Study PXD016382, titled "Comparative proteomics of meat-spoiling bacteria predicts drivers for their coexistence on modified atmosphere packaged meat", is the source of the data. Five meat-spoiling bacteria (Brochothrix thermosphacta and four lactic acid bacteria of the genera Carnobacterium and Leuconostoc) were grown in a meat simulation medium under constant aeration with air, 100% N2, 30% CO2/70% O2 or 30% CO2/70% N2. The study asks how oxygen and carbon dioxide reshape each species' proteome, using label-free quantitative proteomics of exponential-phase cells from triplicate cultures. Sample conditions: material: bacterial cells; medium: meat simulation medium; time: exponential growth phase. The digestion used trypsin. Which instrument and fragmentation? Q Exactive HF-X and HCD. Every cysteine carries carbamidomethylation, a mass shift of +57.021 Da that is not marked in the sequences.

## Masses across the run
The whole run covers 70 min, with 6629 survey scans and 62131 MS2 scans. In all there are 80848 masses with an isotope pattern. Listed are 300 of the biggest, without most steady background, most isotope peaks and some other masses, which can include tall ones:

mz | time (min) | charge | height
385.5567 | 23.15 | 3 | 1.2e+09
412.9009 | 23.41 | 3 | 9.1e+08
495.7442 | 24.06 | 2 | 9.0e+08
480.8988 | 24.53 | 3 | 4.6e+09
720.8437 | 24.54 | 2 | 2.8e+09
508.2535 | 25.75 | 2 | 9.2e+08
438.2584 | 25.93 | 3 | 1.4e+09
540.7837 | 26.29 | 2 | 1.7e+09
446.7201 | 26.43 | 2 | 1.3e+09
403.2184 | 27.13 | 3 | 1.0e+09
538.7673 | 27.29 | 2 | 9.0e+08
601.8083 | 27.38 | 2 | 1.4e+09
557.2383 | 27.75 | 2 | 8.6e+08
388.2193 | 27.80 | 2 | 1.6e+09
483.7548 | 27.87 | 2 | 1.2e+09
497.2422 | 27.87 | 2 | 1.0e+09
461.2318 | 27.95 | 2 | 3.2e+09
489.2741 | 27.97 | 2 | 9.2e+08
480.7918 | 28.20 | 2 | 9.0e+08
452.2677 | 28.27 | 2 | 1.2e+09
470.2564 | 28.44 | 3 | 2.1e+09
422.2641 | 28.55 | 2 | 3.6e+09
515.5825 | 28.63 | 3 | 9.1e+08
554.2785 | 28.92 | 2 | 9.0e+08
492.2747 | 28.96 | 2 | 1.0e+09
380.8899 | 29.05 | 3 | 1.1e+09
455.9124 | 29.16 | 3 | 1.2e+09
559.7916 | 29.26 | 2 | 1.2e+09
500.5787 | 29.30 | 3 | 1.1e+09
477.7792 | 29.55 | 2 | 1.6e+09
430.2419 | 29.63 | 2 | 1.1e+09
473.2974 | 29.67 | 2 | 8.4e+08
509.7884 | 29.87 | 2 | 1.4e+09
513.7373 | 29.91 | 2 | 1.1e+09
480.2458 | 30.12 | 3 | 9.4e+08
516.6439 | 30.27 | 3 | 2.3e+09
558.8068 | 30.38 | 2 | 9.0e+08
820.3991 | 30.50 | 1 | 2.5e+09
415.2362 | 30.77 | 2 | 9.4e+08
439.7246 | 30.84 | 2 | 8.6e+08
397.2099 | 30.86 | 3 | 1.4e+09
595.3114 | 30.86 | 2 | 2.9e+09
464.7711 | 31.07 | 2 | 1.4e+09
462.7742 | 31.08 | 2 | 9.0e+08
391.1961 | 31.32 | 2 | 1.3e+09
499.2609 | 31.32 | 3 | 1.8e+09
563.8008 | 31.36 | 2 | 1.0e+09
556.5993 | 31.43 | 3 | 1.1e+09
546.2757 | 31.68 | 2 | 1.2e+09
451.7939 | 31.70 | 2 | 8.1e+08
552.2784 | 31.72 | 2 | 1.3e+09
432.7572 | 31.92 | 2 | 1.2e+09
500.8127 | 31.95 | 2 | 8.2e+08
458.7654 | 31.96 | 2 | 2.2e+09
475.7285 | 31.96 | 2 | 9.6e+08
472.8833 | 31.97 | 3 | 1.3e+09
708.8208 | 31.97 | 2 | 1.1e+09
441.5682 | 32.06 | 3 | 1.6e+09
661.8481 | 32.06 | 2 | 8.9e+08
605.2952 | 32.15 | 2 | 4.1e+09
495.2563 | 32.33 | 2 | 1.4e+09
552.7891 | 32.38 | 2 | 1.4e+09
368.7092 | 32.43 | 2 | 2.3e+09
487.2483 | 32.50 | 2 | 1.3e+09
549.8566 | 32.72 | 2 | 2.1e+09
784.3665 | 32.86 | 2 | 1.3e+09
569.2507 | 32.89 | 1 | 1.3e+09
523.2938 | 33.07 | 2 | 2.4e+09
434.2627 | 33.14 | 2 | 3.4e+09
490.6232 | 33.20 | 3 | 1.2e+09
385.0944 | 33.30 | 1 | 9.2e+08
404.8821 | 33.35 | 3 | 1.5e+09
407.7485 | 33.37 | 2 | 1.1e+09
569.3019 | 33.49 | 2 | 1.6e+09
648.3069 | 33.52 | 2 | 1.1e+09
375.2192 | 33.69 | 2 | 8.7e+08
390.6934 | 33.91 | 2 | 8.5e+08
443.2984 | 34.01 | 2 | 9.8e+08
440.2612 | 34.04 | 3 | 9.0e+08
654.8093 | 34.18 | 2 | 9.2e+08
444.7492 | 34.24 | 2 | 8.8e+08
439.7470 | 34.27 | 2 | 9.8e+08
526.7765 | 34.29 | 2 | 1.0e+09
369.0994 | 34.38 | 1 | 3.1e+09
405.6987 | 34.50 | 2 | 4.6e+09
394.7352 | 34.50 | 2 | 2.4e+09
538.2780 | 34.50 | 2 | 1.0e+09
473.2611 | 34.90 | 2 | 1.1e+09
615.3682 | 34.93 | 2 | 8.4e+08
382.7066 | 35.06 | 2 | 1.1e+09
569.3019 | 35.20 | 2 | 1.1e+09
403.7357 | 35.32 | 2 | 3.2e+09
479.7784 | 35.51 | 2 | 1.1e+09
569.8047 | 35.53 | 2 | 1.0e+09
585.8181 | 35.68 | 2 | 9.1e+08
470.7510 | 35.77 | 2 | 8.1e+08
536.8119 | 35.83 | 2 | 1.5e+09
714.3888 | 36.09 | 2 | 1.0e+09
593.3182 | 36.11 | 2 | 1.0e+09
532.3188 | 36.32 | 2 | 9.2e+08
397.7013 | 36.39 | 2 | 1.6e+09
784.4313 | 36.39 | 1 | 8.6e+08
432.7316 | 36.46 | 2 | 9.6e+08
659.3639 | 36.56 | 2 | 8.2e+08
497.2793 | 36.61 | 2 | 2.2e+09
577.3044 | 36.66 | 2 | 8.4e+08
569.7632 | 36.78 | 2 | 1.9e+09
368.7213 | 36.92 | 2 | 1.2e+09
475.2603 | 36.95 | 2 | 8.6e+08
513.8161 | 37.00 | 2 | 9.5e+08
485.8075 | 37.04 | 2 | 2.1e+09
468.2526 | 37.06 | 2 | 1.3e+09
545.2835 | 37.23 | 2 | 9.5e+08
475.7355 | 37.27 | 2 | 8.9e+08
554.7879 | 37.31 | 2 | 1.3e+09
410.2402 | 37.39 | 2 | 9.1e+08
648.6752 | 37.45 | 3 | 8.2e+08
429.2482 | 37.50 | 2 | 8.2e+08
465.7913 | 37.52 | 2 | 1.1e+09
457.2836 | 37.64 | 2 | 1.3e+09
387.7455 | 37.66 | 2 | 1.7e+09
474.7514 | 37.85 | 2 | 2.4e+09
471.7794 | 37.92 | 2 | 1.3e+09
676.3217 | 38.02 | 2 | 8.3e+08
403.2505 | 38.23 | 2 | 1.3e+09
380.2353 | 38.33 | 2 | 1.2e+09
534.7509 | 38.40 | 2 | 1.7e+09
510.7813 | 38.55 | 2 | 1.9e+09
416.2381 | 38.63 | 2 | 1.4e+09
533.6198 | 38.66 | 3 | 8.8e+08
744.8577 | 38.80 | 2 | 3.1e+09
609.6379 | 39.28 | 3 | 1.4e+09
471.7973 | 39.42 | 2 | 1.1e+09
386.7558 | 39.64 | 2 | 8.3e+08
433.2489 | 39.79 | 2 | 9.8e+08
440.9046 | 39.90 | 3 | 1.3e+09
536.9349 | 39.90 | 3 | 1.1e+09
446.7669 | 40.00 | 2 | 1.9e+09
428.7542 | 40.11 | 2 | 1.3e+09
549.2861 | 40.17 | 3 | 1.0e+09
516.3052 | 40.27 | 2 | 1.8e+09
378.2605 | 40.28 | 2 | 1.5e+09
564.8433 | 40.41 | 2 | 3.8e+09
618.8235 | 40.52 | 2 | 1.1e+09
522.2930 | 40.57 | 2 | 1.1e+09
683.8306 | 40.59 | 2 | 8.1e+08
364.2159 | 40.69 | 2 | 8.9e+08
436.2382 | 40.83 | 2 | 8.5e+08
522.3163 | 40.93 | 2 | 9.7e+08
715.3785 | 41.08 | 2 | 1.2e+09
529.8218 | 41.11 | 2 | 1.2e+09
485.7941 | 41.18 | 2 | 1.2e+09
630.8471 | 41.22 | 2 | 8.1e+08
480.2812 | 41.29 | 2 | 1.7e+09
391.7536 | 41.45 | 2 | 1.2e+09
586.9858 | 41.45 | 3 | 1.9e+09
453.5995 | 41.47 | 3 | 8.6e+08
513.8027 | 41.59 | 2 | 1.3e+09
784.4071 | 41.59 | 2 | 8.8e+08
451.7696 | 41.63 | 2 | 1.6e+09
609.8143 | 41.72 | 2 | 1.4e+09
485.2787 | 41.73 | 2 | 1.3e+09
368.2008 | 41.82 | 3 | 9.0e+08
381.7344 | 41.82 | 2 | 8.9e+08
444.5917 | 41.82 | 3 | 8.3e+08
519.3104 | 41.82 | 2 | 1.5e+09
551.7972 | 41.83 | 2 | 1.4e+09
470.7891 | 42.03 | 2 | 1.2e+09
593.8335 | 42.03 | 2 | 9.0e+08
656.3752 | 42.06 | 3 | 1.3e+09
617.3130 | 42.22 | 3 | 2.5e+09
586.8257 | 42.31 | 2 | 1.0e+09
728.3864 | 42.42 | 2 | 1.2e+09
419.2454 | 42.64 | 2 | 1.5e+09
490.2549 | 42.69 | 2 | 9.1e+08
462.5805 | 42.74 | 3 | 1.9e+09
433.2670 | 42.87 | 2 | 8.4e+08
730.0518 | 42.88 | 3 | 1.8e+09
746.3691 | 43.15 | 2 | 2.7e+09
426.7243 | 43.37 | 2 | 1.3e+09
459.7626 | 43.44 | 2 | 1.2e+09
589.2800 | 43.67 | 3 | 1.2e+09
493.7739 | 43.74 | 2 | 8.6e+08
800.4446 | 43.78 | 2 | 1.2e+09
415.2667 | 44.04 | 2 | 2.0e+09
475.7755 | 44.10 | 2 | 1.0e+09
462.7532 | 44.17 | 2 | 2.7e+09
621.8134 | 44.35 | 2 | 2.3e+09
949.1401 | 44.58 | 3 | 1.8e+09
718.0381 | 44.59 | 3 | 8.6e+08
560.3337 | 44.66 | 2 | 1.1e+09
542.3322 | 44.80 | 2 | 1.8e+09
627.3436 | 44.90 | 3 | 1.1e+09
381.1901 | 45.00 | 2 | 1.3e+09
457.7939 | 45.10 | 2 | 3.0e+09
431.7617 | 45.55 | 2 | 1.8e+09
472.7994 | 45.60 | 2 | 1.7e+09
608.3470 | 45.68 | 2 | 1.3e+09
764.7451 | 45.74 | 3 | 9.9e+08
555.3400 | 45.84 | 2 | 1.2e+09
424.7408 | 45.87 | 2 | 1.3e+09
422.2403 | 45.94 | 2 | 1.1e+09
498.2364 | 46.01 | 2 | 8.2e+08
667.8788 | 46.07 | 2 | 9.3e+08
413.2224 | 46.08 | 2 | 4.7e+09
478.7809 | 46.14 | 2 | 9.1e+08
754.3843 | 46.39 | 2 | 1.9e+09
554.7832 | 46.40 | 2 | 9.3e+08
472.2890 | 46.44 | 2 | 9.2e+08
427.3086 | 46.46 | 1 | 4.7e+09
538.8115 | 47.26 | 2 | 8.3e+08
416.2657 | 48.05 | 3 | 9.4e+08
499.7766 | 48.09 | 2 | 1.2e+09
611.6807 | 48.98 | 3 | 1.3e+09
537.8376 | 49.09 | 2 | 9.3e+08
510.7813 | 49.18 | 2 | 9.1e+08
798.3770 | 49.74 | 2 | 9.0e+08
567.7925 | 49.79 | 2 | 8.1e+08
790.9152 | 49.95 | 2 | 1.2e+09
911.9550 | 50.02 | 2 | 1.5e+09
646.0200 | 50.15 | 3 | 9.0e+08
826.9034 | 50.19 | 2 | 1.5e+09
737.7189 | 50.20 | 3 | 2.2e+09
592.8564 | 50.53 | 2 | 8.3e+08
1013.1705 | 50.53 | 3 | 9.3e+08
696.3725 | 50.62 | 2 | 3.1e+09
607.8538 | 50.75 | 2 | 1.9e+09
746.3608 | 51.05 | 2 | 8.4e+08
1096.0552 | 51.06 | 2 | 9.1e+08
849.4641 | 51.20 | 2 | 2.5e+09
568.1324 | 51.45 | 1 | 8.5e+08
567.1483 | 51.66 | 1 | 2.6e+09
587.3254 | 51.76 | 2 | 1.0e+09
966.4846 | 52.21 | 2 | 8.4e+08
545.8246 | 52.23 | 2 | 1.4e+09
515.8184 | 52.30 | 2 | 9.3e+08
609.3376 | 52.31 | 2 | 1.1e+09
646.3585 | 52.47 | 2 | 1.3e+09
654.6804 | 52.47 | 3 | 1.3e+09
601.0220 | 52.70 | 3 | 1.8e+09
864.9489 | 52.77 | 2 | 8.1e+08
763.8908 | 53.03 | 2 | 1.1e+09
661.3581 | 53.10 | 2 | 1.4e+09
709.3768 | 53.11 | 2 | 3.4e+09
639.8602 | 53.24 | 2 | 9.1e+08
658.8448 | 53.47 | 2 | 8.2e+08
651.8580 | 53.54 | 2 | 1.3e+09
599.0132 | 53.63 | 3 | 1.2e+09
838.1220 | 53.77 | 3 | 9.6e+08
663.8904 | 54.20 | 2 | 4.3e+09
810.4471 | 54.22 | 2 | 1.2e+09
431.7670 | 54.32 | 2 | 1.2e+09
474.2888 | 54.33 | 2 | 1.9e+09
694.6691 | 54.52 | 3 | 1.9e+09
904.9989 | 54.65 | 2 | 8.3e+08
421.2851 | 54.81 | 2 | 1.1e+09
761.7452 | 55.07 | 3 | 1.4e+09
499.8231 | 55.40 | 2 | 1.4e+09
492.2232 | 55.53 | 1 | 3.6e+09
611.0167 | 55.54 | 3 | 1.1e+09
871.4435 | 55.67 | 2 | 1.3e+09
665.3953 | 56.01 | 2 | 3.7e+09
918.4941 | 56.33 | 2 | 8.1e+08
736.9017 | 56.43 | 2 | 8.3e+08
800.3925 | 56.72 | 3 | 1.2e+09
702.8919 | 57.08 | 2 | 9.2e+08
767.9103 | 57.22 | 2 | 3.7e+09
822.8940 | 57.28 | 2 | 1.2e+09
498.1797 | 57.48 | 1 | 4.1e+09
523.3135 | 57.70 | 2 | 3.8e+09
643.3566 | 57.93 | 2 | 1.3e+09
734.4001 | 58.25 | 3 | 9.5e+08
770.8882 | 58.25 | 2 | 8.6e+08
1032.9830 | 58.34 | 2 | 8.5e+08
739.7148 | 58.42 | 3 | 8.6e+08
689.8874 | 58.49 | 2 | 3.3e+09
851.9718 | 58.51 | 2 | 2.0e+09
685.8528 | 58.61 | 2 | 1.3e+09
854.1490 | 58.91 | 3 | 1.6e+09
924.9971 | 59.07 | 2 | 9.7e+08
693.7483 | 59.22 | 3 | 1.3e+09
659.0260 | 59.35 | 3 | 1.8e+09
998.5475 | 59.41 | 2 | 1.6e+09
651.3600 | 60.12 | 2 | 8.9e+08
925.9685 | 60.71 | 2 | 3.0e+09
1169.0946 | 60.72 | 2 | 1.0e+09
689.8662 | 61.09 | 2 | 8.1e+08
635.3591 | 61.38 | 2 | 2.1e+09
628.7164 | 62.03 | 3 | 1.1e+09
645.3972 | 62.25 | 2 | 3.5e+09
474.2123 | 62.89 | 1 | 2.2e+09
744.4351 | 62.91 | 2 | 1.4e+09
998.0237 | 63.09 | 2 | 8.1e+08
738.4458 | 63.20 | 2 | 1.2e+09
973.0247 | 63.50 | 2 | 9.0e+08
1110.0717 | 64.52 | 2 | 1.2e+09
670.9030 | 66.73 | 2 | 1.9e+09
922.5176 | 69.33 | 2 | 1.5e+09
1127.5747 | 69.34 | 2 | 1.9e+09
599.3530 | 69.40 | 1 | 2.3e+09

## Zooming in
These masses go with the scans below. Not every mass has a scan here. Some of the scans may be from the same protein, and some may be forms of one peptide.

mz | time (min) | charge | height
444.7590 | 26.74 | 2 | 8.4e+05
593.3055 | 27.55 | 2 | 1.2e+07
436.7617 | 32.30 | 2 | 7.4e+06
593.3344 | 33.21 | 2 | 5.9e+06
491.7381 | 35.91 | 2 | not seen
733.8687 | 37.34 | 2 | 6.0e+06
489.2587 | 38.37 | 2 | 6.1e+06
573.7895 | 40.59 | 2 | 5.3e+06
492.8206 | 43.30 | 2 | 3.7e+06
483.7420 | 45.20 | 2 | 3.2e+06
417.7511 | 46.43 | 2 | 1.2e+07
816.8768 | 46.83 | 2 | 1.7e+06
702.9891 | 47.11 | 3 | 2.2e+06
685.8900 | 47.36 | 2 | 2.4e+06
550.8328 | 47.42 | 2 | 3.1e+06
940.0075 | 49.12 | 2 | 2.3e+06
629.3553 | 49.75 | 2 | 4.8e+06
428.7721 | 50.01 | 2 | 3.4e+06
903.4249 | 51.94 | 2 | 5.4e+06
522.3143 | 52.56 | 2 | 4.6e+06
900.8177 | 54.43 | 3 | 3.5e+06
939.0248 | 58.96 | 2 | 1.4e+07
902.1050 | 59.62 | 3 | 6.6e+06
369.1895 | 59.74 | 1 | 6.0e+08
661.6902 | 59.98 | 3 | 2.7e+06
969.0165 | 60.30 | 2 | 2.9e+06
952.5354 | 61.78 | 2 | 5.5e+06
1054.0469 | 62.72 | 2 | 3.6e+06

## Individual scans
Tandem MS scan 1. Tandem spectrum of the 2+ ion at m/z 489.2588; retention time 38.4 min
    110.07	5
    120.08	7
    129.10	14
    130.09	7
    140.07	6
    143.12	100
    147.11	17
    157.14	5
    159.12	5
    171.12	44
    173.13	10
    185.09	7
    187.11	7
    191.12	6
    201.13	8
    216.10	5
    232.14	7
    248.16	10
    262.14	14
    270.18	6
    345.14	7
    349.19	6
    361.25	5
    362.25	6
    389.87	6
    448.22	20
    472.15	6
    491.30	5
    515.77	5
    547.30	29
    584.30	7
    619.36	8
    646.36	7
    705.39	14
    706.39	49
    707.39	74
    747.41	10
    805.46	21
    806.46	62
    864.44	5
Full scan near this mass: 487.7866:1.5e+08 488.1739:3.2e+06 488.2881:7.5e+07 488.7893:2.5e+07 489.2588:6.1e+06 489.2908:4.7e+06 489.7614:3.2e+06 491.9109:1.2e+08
Peak labels: 147.11 [y1 +K], 262.14 [y2 +D], 448.22 [y3 +W], 547.30 [y4 +V], 646.36 [y5 +V], 747.41 [y6 +T], 129.10 [y1-H2O], 130.09 [y1-NH3]
Matches:
1. ETTVVWDK, probability 0.99

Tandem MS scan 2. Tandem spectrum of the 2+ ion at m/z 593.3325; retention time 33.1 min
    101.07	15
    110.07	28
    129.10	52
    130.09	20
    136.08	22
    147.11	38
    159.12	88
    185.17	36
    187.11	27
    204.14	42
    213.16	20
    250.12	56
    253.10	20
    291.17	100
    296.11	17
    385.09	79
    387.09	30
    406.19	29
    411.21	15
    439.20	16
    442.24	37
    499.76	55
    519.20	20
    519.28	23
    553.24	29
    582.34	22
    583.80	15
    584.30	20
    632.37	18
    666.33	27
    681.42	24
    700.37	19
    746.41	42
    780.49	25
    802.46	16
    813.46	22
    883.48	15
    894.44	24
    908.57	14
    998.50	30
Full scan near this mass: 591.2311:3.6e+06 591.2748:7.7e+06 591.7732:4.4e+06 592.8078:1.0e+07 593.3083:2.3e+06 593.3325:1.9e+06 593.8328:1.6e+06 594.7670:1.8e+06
Peak labels: 147.11 [y1 +K], 204.14 [y2 +G], 582.34 [y5 +HIQ], 681.42 [y6 +V], 780.49 [y7 +V], 129.10 [y1-H2O], 130.09 [y1-NH3], 187.11 [y2-NH3], 250.12 [a2], 101.07 [imm(Q)], 110.07 [imm(H)], 136.08 [imm(Y)]
Matches:
1. NYQVVHIQGK, probability 0.99

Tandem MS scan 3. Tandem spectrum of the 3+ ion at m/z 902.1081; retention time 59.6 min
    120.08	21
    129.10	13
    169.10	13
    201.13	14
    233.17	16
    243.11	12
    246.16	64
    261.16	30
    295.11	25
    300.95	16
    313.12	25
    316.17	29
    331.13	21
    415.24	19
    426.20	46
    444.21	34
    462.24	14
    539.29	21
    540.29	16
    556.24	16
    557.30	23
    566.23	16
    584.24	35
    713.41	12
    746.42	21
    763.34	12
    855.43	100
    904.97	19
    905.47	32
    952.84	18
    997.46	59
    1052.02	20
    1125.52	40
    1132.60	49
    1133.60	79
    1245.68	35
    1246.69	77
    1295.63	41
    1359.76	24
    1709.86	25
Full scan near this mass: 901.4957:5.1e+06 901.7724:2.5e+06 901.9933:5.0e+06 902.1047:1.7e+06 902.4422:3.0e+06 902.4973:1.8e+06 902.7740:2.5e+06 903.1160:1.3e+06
Peak labels: 246.16 [y2 +AR], 462.24 [y4 +TD], 763.34 [y6 +WD], 997.46 [y8 +PH], 1125.52 [y10 +GA], 1295.63 [y12 +GL], 1709.86 [y16], 855.43 [y16++], 904.97 [y17++ +V], 1052.02 [y19++ +YM], 243.11 [b3 +AGN], 313.12 [b4-NH3], 584.24 [b7-NH3], 169.10 [int(PA)], 295.11 [int(YM)], 316.17 [int(PAF)], 415.24 [int(VPAF)], 120.08 [imm(F)], 905.47 [y17++ M+1]
Matches:
1. AGNSDGVYMVPAFVGLGAPHWDTDAR at M+1, probability 0.90

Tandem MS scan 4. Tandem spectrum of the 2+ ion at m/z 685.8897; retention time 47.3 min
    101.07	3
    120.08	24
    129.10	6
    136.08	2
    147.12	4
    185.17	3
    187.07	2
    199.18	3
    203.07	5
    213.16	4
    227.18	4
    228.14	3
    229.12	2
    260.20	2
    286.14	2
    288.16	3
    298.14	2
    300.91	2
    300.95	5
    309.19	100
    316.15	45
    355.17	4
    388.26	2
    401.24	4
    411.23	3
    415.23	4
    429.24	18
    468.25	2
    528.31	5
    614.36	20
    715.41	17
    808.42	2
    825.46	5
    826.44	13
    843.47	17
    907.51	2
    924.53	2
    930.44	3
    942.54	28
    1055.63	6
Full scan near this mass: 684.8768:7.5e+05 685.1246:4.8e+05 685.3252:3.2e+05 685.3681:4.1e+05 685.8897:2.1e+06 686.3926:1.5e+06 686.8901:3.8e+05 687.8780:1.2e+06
Peak labels: 147.12 [y1 +K], 260.20 [y2 +L], 388.26 [y3 +Q], 614.36 [y5 +PE], 715.41 [y6 +T], 843.47 [y7 +Q], 942.54 [y8 +V], 1055.63 [y9 +L], 203.07 [b2 +SD], 316.15 [b3 +L], 429.24 [b4 +L], 528.31 [b5 +V], 129.10 [y1-H2O], 825.46 [y7-H2O], 826.44 [y7-NH3], 924.53 [y8-H2O], 298.14 [b3-H2O], 411.23 [b4-H2O], 288.16 [a3], 401.24 [a4], 185.17 [int(LV-CO)], 199.18 [int(LL-CO)], 213.16 [int(LV)], 227.18 [int(LL)], 228.14 [int(VQ)], 229.12 [int(DL)], 355.17 [int(PEQ)], 468.25 [int(PEQL)], 101.07 [imm(Q)]
Matches:
1. SDLLVQTPEQLK, probability 0.99

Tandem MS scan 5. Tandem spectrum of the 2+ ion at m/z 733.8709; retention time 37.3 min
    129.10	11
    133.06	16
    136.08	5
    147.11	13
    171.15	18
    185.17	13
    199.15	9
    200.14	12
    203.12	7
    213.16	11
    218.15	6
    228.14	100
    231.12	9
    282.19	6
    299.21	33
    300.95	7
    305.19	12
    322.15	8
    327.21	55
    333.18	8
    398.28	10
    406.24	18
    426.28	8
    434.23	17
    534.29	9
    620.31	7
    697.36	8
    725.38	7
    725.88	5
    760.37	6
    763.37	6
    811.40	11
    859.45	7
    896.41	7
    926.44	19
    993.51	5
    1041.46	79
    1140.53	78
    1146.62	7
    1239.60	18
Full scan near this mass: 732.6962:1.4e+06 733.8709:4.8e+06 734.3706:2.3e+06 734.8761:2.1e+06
Peak labels: 147.11 [y1 +K], 218.15 [y2 +A], 305.19 [y3 +S], 406.24 [y4 +T], 534.29 [y5 +Q], 697.36 [y6 +Y], 811.40 [y7 +N], 926.44 [y8 +D], 1041.46 [y9 +D], 1140.53 [y10 +V], 1239.60 [y11 +V], 620.31 [y11++], 228.14 [b3 +GGI], 327.21 [b4 +V], 426.28 [b5 +V], 129.10 [y1-H2O], 200.14 [a3], 299.21 [a4], 398.28 [a5], 171.15 [int(VV-CO)], 185.17 [int(IV-CO)], 199.15 [int(VV)], 213.16 [int(IV)], 136.08 [imm(Y)]
Matches:
1. GGIVVDDNYQTSAK, probability 0.99

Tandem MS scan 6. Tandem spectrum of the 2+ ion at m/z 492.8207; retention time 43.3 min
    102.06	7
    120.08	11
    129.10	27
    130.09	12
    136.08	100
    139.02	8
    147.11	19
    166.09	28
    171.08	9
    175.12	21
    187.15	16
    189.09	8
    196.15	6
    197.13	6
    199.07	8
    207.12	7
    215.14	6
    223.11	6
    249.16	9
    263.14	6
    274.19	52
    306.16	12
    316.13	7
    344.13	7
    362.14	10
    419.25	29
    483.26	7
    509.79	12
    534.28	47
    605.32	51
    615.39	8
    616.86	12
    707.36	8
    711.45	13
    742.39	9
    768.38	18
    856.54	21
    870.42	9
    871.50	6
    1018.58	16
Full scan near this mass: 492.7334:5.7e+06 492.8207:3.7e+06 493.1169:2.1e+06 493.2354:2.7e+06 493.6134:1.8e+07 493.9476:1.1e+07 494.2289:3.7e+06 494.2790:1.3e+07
Peak labels: 175.12 [y1 +R], 274.19 [y2 +V], 615.39 [y5 +LLD], 856.54 [y8 +GAL], 711.45 [b7]
Matches:
1. KGALLLDVR, probability 0.99

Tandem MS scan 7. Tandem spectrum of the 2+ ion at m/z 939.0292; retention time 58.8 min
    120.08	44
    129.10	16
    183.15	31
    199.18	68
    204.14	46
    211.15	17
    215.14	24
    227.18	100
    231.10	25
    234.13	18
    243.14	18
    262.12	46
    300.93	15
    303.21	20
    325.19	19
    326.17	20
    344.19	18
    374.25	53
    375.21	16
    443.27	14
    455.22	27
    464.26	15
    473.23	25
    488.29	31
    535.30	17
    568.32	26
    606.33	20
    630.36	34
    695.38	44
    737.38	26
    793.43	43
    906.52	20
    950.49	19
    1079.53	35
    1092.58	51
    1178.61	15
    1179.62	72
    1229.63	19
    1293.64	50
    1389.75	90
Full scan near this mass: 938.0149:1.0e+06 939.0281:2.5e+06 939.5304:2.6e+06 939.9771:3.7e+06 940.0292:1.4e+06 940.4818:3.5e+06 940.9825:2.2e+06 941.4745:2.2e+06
Peak labels: 204.14 [y2 +GK], 303.21 [y3 +V], 630.36 [y7], 793.43 [y8 +Y], 906.52 [y9 +I], 1092.58 [y11 +GE], 1179.62 [y12 +S], 1389.75 [y14 +PI], 695.38 [y14++], 227.18 [b2 +LL], 374.25 [b3 +F], 488.29 [b4 +N], 129.10 [y1-H2O], 568.32 [b5-NH3], 199.18 [a2], 183.15 [int(PI-CO)], 211.15 [int(PI)], 234.13 [int(FN-CO)], 262.12 [int(FN)], 325.19 [int(NPI)], 375.21 [int(LFN)], 120.08 [imm(F)]
Matches:
1. LLFNPISGEIYGAQAVGK, probability 0.99
Further peaks fit a co-eluting peptide: EITEIDVENVMAAAM[Oxidation]VK, charge 2, m/z 939.97; its peaks: 243.14 [b2], 344.19 [b3], 464.26 [y4], 473.23 [b4], 535.30 [y5], 606.33 [y6], 737.38 [y7], 950.49 [y9], 1079.53 [y10], 1178.61 [y11], 1293.64 [y12]

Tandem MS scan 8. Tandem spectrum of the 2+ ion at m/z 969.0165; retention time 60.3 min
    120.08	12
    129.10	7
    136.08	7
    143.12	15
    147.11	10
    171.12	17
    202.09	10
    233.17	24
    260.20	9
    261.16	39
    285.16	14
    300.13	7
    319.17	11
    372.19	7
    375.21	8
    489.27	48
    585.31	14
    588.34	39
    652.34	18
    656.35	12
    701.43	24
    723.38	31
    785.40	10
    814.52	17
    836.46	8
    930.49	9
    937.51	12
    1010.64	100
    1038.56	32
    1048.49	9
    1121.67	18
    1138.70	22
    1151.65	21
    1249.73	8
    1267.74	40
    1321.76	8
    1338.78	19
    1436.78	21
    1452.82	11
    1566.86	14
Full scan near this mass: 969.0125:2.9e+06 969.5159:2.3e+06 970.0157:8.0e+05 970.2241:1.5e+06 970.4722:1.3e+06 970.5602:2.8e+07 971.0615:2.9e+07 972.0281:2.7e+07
Peak labels: 147.11 [y1 +K], 319.17 [y3 +DG], 489.27 [y5 +GL], 652.34 [y6 +Y], 723.38 [y7 +A], 836.46 [y8 +I], 937.51 [y9 +T], 1038.56 [y10 +T], 1151.65 [y11 +I], 1321.76 [y13 +GL], 1436.78 [y14 +N[Deamidated]], 171.12 [b2 +AV], 285.16 [b3 +N], 372.19 [b4 +S], 129.10 [y1-H2O], 143.12 [a2], 136.08 [imm(Y)]
Matches:
1. AVNSEN[Deamidated]GLITTIAYGLDGK, probability 0.80
2. AVNSENGLITTIAYGLDGK at M+1, probability 0.15
A deamidated peptide is hard to tell from a heavier isotope of the unmodified one.

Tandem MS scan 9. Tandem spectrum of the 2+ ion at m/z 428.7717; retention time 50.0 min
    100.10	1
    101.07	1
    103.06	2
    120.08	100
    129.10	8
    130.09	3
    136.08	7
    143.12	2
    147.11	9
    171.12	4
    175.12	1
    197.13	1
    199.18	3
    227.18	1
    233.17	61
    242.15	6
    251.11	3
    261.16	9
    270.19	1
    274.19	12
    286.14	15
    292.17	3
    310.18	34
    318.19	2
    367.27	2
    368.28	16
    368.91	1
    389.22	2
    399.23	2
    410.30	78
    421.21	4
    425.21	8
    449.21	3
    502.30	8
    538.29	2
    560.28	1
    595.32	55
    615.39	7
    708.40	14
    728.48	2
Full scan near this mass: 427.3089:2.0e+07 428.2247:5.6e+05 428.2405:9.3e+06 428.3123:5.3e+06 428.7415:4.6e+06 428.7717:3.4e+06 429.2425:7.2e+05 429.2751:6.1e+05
Relative to scan 6, the neutral mass is about 128.10 Da lighter. Recurring here: that scan's y1, y2 and y5.
Peak labels: 175.12 [y1 +R], 274.19 [y2 +V], 389.22 [y3 +D], 502.30 [y4 +L], 615.39 [y5 +L], 728.48 [y6 +L], 242.15 [b3 +GAL], 101.07 [a2]
Matches:
1. GALLLDVR, probability 0.90
Further peaks fit a co-eluting peptide: FLGLDYK, charge 2, m/z 428.24; its peaks: 147.11 [y1], 261.16 [b2], 310.18 [y2], 318.19 [b3], 425.21 [y3], 538.29 [y4], 595.32 [y5], 708.40 [y6]

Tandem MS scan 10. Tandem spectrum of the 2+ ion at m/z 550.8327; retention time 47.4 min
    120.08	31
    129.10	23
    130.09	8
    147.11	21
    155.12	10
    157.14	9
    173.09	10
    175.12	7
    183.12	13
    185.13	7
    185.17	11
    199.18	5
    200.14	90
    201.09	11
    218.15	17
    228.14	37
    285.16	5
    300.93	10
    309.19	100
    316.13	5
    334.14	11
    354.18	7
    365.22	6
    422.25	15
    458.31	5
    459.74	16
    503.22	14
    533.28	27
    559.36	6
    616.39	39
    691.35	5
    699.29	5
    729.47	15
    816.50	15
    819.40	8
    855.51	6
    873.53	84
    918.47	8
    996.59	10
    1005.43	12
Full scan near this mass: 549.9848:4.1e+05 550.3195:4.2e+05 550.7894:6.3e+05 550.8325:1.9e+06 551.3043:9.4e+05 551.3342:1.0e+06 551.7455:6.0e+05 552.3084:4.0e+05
Peak labels: 175.12 [y1 +R], 458.31 [y4 +AIV], 559.36 [y5 +T], 616.39 [y6 +G], 729.47 [y7 +L], 816.50 [y8 +S], 873.53 [y9 +G], 228.14 [b2 +NL], 285.16 [b3 +G], 855.51 [y9-H2O], 354.18 [b4-H2O], 200.14 [a2], 157.14 [int(AI-CO)], 173.09 [int(TA)], 185.13 [int(AI)]
Matches:
1. NLGSLGTAIVR, probability 0.99

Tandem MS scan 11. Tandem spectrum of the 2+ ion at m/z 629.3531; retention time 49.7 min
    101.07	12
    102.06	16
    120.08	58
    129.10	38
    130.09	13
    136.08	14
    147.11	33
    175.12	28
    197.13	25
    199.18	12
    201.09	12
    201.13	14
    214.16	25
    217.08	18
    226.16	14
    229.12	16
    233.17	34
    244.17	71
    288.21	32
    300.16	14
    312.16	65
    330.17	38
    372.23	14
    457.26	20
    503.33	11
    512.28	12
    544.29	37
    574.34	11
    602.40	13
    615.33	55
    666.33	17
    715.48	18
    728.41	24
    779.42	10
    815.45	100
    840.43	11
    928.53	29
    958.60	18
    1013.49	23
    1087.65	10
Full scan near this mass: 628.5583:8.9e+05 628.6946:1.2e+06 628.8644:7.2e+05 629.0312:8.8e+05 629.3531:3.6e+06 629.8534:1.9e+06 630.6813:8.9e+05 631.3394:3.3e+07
Peak labels: 175.12 [y1 +R], 457.26 [y4 +PAN], 544.29 [y5 +S], 615.33 [y6 +A], 728.41 [y7 +L], 815.45 [y8 +S], 928.53 [y9 +I], 217.08 [b2 +DT], 330.17 [b3 +L], 312.16 [b3-H2O], 512.28 [b5-H2O], 201.13 [int(IS)]
Matches:
1. DTLISLASPANR, probability 0.99
Further peaks fit a co-eluting peptide: QIAENAGLEGSVIVDKLK, charge 3, m/z 628.70; its peaks: 147.11 [y1], 503.33 [y4], 602.40 [y5], 715.48 [y6], 958.60 [y9], 1087.65 [y10]

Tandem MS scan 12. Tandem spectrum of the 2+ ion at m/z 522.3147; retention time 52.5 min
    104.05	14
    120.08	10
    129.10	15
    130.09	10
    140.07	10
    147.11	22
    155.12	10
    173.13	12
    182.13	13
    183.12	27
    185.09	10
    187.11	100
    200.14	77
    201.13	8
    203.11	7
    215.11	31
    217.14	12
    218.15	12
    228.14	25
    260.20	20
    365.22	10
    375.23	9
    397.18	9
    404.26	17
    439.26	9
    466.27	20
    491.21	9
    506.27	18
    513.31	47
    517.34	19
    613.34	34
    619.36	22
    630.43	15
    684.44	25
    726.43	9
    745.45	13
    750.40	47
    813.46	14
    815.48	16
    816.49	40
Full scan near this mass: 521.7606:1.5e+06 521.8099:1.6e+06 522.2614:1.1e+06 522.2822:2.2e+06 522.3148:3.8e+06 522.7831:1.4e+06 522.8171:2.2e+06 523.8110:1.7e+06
Peak labels: 147.11 [y1 +K], 260.20 [y2 +L], 404.26 [y4 +SG], 517.34 [y5 +L], 630.43 [y6 +I], 745.45 [y7 +D], 816.49 [y8 +A], 228.14 [b2 +QV], 129.10 [y1-H2O], 130.09 [y1-NH3], 397.18 [b4-NH3], 200.14 [a2], 513.31 [p-H2O++]
Matches:
1. QVADILSGLK, probability 0.99

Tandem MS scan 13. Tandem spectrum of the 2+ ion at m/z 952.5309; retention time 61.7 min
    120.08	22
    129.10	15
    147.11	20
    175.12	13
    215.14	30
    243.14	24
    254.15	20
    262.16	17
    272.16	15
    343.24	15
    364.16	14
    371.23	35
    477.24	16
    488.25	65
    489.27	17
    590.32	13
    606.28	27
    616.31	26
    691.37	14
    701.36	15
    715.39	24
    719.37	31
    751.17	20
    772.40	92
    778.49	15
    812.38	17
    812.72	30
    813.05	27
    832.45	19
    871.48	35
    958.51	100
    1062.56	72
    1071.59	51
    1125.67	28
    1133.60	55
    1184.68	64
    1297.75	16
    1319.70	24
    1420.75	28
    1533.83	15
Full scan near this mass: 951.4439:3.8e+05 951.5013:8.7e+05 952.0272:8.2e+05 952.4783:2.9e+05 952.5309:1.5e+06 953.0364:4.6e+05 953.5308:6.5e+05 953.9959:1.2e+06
Peak labels: 175.12 [y1 +R], 262.16 [y2 +S], 488.25 [y4 +PE], 616.31 [y5 +Q], 715.39 [y6 +V], 772.40 [y7 +G], 871.48 [y8 +V], 958.51 [y9 +S], 1071.59 [y10 +L], 1184.68 [y11 +L], 1297.75 [y12 +I], 243.14 [b2 +IE], 606.28 [b5 +TDF], 719.37 [b6 +I], 832.45 [b7 +L], 701.36 [b6-H2O], 215.14 [a2], 691.37 [a6], 364.16 [int(TDF)], 477.24 [int(TDFI)], 120.08 [imm(F)]
Matches:
1. IETDFILLSVGVQPESR at M+1, probability 0.99

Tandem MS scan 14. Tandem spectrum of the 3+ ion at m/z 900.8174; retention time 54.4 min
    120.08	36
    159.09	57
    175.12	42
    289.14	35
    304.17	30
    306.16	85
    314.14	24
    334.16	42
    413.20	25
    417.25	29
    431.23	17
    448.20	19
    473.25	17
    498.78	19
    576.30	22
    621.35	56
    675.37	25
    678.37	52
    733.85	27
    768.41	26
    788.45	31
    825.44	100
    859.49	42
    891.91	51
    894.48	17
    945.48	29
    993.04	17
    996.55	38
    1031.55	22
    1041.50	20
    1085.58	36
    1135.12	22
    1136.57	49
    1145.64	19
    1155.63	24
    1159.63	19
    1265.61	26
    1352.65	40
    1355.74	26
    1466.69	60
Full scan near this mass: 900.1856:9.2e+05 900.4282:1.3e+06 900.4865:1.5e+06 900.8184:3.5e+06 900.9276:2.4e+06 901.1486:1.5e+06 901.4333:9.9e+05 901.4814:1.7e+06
Peak labels: 175.12 [y1 +R], 576.30 [y4 +WQS], 675.37 [y5 +V], 788.45 [y6 +L], 859.49 [y7 +A], 996.55 [y8 +H], 498.78 [y8++], 1159.63 [y9 +Y], 1355.74 [y11 +PV], 678.37 [y11++], 1085.58 [y18++], 1135.12 [y19++ +V], 314.14 [b3-H2O], 894.48 [p-H2O+++], 159.09 [imm(W)]
Matches:
1. ETTVVWDKNTGLPVYHALVWQSR at M+1, probability 0.90

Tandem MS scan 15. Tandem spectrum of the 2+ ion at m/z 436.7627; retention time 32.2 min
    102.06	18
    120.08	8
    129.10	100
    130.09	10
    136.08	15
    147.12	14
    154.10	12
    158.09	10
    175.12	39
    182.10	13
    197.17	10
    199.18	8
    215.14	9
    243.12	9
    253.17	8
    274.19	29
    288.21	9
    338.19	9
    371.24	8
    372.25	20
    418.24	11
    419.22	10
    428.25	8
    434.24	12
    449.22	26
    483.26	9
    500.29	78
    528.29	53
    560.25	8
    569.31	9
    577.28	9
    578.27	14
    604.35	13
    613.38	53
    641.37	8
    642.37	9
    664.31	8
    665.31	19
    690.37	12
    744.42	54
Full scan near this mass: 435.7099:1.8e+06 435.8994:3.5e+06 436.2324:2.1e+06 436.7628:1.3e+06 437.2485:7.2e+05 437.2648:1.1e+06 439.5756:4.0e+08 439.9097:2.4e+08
Peak labels: 175.12 [y1 +R], 274.19 [y2 +V], 500.29 [y4 +PE], 613.38 [y5 +L], 744.42 [y6 +M], 158.09 [y1-NH3], 483.26 [y4-NH3], 428.25 [p-NH3++], 102.06 [imm(E)]
Matches:
1. KMLPEVR, probability 0.99

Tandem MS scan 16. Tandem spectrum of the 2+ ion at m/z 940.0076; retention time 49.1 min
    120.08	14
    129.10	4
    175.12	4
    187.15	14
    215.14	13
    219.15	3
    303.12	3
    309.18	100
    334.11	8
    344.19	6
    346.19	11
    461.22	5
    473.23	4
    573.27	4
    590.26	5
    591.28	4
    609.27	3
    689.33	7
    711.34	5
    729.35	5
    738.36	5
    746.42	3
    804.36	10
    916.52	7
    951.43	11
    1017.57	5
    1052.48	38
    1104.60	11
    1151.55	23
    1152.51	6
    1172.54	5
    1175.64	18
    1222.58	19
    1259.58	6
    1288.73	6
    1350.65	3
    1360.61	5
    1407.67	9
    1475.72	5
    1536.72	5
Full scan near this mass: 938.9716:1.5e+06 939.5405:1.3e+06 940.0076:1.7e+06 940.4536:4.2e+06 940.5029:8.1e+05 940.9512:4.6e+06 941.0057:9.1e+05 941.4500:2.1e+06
Peak labels: 746.42 [y6], 916.52 [y8 +GL], 1017.57 [y9 +T], 1104.60 [y10 +S], 1175.64 [y11 +A], 1288.73 [y12 +I], 591.28 [b5], 129.10 [y1-H2O], 573.27 [b5-H2O], 219.15 [a2], 120.08 [imm(F)]
Matches:
1. VFDQTIASTGLTEQQLK, probability 0.90

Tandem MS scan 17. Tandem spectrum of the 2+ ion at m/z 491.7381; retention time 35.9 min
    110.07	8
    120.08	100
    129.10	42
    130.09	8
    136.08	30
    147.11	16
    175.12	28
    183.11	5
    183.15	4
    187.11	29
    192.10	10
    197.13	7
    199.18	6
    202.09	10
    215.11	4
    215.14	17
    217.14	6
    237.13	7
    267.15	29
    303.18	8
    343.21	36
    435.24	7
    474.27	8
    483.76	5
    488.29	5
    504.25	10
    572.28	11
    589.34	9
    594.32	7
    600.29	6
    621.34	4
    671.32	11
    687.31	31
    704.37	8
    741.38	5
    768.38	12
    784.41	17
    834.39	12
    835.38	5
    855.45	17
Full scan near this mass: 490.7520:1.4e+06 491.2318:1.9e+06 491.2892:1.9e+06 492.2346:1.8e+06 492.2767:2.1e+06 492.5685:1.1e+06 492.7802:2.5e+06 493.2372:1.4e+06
Peak labels: 147.11 [y1 +K], 621.34 [y5], 768.38 [y6 +M[Oxidation]], 215.11 [b2 +DV], 130.09 [y1-NH3], 474.27 [y4-H2O], 187.11 [a2]
Matches:
1. DVM[Oxidation]ETMIK, probability 0.75
2. DVMETM[Oxidation]IK, probability 0.15
The site of the modification is ambiguous.

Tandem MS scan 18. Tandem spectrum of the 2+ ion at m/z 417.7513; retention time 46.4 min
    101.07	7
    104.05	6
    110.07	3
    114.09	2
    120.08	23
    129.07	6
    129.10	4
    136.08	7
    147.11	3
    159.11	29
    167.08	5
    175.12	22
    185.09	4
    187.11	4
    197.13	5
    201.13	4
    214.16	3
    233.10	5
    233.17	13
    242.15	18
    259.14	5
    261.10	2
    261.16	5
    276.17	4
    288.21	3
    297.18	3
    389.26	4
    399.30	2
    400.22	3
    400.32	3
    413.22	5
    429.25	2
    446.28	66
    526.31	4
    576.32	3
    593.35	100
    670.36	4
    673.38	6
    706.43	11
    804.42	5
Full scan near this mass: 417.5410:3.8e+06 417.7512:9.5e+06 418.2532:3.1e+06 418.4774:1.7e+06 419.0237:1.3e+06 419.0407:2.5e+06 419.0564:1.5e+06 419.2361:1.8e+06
Peak labels: 175.12 [y1 +R], 276.17 [y2 +T], 389.26 [y3 +L], 446.28 [y4 +G], 593.35 [y5 +F], 297.18 [y5++], 706.43 [y6 +I], 129.07 [b2 +GA], 242.15 [b3 +I], 259.14 [y2-NH3], 429.25 [y4-NH3], 576.32 [y5-NH3], 101.07 [a2], 214.16 [a3], 233.17 [int(IF-CO)], 261.16 [int(IF)], 120.08 [imm(F)]
Matches:
1. GAIFGLTR, probability 0.70
2. GAIFGITR, probability 0.30
The I/L forms fit the peaks equally well.

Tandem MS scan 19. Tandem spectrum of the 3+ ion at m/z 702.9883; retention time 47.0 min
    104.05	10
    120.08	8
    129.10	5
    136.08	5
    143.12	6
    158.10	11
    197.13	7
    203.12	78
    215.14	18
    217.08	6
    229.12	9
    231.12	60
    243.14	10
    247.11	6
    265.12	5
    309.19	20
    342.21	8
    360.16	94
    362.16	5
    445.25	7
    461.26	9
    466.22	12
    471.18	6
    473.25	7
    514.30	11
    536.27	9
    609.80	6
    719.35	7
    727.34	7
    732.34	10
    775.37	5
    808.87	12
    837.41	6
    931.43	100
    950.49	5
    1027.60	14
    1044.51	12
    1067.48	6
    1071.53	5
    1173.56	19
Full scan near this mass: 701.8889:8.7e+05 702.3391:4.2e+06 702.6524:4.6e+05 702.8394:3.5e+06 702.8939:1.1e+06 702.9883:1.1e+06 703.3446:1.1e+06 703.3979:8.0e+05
Peak labels: 775.37 [y6], 1067.48 [y8 +EY], 727.34 [y12++], 808.87 [y13++ +Y], 104.05 [imm(M)], 120.08 [imm(F)], 136.08 [imm(Y)]
Matches:
1. SSSEVYGETVEYHMFGQR at M+1, probability 0.60

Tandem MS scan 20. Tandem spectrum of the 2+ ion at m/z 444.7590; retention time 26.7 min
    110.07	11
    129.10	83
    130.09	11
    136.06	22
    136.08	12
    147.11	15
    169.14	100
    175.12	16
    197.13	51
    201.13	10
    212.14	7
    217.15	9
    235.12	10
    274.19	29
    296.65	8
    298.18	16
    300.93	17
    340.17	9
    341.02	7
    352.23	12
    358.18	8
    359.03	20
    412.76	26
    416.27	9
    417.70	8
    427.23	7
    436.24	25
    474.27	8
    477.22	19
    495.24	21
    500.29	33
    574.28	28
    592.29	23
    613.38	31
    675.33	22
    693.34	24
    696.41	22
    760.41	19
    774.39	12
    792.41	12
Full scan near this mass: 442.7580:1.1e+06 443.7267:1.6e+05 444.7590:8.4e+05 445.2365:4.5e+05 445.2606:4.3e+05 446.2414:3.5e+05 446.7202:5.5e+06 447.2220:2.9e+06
Compared with scan 15, the neutral mass is about 15.99 Da heavier. Recurring here: that scan's y1, y2, y4 and y5. Moved by the same mass: that scan's y6 to 760.41.
Peak labels: 175.12 [y1 +R], 274.19 [y2 +V], 500.29 [y4 +PE], 613.38 [y5 +L], 760.41 [y6 +M[Oxidation]], 696.41 [y6-CH4SO], 212.14 [b2-CH4SO], 412.76 [p-CH4SO++], 436.24 [p-NH3++]
Matches:
1. KM[Oxidation]LPEVR, probability 0.99

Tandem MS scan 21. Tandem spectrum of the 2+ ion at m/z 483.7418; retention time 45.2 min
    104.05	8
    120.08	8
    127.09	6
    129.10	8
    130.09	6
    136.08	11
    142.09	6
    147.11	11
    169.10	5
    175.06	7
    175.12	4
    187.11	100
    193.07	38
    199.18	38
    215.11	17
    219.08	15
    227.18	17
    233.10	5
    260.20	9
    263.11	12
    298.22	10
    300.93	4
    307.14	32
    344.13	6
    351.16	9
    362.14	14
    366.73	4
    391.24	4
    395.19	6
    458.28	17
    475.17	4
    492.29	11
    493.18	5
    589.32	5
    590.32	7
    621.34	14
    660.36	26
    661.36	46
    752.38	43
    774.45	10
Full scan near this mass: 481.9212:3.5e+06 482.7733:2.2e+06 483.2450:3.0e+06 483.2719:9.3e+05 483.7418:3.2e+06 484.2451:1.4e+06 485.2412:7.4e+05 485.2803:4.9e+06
Peak labels: 147.11 [y1 +K], 260.20 [y2 +I], 391.24 [y3 +M], 492.29 [y4 +T], 621.34 [y5 +E], 752.38 [y6 +M], 215.11 [b2 +DV], 129.10 [y1-H2O], 130.09 [y1-NH3], 187.11 [a2], 344.13 [int(MET-H2O)], 362.14 [int(MET)], 493.18 [int(METM)], 104.05 [imm(M)]
Matches:
1. DVMETMIK, probability 0.99

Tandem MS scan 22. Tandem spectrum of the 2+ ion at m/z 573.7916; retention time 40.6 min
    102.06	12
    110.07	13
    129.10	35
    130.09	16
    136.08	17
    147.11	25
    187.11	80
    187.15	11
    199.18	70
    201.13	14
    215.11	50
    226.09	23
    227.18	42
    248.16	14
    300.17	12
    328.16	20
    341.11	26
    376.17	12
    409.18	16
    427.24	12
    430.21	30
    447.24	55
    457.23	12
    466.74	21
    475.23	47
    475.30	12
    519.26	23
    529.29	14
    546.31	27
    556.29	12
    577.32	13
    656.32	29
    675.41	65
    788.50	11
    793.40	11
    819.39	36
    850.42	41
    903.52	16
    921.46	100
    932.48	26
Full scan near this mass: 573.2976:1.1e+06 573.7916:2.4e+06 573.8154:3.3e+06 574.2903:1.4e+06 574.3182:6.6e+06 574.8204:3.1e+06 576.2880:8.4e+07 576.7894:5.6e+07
Peak labels: 147.11 [y1 +K], 519.26 [y4 +GWE], 656.32 [y5 +H], 819.39 [y6 +Y], 932.48 [y7 +L], 466.74 [y7++], 215.11 [b2 +DV], 129.10 [y1-H2O], 130.09 [y1-NH3], 187.11 [a2], 102.06 [imm(E)], 110.07 [imm(H)], 136.08 [imm(Y)]
Matches:
1. DVLYHGWEK, probability 0.99

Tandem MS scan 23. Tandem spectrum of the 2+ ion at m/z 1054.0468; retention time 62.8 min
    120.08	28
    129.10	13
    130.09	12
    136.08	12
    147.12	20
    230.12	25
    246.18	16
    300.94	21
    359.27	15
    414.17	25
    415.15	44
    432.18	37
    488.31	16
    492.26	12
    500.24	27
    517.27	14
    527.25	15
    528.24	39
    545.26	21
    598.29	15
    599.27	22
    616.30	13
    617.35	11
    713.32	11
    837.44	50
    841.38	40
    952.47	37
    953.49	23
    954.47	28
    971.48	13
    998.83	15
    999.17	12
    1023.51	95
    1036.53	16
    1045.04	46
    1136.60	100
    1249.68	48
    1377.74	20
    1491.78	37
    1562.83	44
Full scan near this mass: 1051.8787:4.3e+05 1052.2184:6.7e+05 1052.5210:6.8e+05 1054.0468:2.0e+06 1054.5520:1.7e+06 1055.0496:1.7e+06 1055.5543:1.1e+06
Peak labels: 147.12 [y1 +K], 246.18 [y2 +V], 359.27 [y3 +L], 488.31 [y4 +E], 617.35 [y5 +E], 837.44 [y7 +GY], 952.47 [y8 +D], 1023.51 [y9 +A], 1136.60 [y10 +I], 1249.68 [y11 +I], 1377.74 [y12 +Q], 1491.78 [y13 +N], 1562.83 [y14 +A], 230.12 [b2 +QT], 432.18 [b4 +SD], 545.26 [b5 +I], 616.30 [b6 +A], 971.48 [b9 +NQI], 129.10 [y1-H2O], 130.09 [y1-NH3], 414.17 [b4-H2O], 415.15 [b4-NH3], 527.25 [b5-H2O], 528.24 [b5-NH3], 598.29 [b6-H2O], 599.27 [b6-NH3], 713.32 [b7-NH3], 841.38 [b8-NH3], 953.49 [b9-H2O], 954.47 [b9-NH3], 517.27 [a5], 1045.04 [p-H2O++], 136.08 [imm(Y)]
Matches:
1. QTSDIANQIIADGYEELVK, probability 0.99

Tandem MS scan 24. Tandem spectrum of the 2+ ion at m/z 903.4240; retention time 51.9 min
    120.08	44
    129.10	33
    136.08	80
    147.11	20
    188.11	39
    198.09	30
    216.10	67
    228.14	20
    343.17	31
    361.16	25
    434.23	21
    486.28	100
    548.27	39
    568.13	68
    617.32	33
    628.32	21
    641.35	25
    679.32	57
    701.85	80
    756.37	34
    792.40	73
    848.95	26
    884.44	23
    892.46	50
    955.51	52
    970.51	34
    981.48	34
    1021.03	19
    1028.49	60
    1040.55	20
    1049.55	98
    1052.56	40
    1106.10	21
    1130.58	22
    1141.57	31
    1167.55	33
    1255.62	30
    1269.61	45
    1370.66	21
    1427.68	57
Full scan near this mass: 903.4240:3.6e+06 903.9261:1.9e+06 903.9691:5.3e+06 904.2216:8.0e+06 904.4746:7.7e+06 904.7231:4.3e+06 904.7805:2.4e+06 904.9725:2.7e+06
Peak labels: 147.11 [y1 +K], 434.23 [y4 +TGE], 548.27 [y5 +N], 679.32 [y6 +M], 792.40 [y7 +L], 1052.56 [y9 +FI], 1269.61 [y11 +GC], 1370.66 [y12 +T], 1427.68 [y13 +G], 216.10 [b2 +NT], 129.10 [y1-H2O], 198.09 [b2-H2O], 361.16 [b3-H2O], 188.11 [a2], 120.08 [imm(F)], 136.08 [imm(Y)]
Matches:
1. NTYGTGCFILMNTGEK, probability 0.99

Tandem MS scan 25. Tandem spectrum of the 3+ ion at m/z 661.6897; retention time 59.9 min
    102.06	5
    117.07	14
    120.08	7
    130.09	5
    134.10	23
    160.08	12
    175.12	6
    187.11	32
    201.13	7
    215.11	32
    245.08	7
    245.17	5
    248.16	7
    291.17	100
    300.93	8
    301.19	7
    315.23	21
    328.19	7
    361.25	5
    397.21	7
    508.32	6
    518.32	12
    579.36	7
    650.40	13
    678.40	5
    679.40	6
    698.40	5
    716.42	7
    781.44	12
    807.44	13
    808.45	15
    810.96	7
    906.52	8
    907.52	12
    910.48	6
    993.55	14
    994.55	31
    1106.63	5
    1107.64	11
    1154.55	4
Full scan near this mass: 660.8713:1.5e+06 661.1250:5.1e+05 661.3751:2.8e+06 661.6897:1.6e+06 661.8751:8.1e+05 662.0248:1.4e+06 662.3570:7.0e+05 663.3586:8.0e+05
Peak labels: 248.16 [y2 +TK], 361.25 [y3 +I], 508.32 [y4 +F], 579.36 [y5 +A], 650.40 [y6 +A], 781.44 [y7 +M], 910.48 [y8 +E], 1154.55 [y10 +DE], 518.32 [b5], 716.42 [b7 +PT], 130.09 [y1-NH3], 698.40 [b7-H2O], 102.06 [imm(E)], 120.08 [imm(F)]
Matches:
1. APHVLPTIDEEMAAFITK, probability 0.99
Further peaks fit a co-eluting peptide: DVLSVENYLLR, charge 2, m/z 660.87; its peaks: 175.12 [y1], 215.11 [b2], 328.19 [b3], 678.40 [y5], 807.44 [y6], 906.52 [y7], 993.55 [y8], 1106.63 [y9]

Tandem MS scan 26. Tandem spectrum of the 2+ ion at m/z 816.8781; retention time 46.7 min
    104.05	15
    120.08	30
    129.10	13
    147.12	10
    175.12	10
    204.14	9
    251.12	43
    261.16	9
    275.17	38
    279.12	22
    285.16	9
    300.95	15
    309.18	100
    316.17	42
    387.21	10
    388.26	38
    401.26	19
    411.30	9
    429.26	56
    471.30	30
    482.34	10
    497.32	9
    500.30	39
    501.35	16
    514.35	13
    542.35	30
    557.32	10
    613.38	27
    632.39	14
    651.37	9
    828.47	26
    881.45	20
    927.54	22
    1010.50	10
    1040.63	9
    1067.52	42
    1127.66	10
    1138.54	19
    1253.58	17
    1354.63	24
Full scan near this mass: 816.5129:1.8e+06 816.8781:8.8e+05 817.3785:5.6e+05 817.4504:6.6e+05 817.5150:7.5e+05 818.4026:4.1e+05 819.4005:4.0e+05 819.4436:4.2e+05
Peak labels: 175.12 [y1 +R], 881.45 [y7], 1067.52 [y9 +GE], 1138.54 [y10 +A], 1253.58 [y11 +D], 1354.63 [y12 +T], 279.12 [b2 +MF], 251.12 [a2], 104.05 [imm(M)], 120.08 [imm(F)]
Matches:
1. MFTDAGETEEYALR, probability 0.90
Further peaks fit a co-eluting peptide: STGPYSLVTQQPLGGK, charge 2, m/z 816.95; its peaks: 147.12 [y1], 204.14 [y2], 261.16 [y3], 471.30 [y5], 828.47 [y8], 927.54 [y9], 1127.66 [y11]

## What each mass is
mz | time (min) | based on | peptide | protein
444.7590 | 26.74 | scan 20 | KM[Oxidation]LPEVR | glpK
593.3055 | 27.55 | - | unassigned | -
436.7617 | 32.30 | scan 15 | KMLPEVR | glpK
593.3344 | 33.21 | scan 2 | NYQVVHIQGK | FAD-dependent oxidoreductase (A0AAW9JRE2)
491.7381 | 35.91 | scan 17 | DVM[Oxidation]ETMIK (site uncertain) | a variant or close relative of glpK
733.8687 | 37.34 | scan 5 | GGIVVDDNYQTSAK | FAD-dependent oxidoreductase (A0AAW9JRE2)
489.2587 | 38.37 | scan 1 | ETTVVWDK | glpK
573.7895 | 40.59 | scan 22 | DVLYHGWEK | glpK
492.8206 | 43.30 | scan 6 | KGALLLDVR | FAD-dependent oxidoreductase (A0AAW9JRE2)
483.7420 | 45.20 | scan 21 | DVMETMIK | a variant or close relative of glpK
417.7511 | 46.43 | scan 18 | GAIFGLTR (I or L uncertain) | glpK
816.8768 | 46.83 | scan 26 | MFTDAGETEEYALR | glpK
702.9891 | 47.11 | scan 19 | SSSEVYGETVEYHMFGQR at M+1 (uncertain) | glpK, if the peptide is right
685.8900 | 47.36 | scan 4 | SDLLVQTPEQLK | FAD-dependent oxidoreductase (A0AAW9JRE2)
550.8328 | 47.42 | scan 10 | NLGSLGTAIVR | FAD-dependent oxidoreductase (A0AAW9JRE2)
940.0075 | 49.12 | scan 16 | VFDQTIASTGLTEQQLK | FAD-dependent oxidoreductase (A0AAW9JRE2)
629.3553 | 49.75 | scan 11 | DTLISLASPANR | FAD-dependent oxidoreductase (A0AAW9JRE2)
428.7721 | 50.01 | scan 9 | GALLLDVR | FAD-dependent oxidoreductase (A0AAW9JRE2)
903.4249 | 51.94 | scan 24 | NTYGTGCFILMNTGEK | glpK
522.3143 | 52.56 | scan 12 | QVADILSGLK | FAD-dependent oxidoreductase (A0AAW9JRE2)
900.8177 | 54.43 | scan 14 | ETTVVWDKNTGLPVYHALVWQSR at M+1 | glpK
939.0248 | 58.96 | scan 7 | LLFNPISGEIYGAQAVGK | FAD-dependent oxidoreductase (A0AAW9JRE2)
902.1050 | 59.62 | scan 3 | AGNSDGVYMVPAFVGLGAPHWDTDAR at M+1 | glpK
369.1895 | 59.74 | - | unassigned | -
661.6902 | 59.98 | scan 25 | APHVLPTIDEEMAAFITK | FAD-dependent oxidoreductase (A0AAW9JRE2)
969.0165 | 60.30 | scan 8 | AVNSEN[Deamidated]GLITTIAYGLDGK (uncertain) | glpK
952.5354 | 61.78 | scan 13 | IETDFILLSVGVQPESR at M+1 | FAD-dependent oxidoreductase (A0AAW9JRE2)
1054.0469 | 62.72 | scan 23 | QTSDIANQIIADGYEELVK | glpK

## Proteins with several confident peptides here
- Scans 1, 3, 8, 14, 15, 17, 18, 20, 21, 22, 23, 24 and 26: 11 peptides of Glycerol kinase (glpK, A0AAW9JWM7) or of its close relatives. Scan 19 may belong here too.
- Scans 2, 4, 5, 6, 7, 9, 10, 11, 12, 13, 16 and 25: 12 peptides of FAD-dependent oxidoreductase (RAK27_05870, A0AAW9JRE2). These scans cover residues 56-67, 181-198, 231-247, 260-273, 292-303, 307-316, 319-346, 351-360, 376-393 and 463-471 of its 549 residues.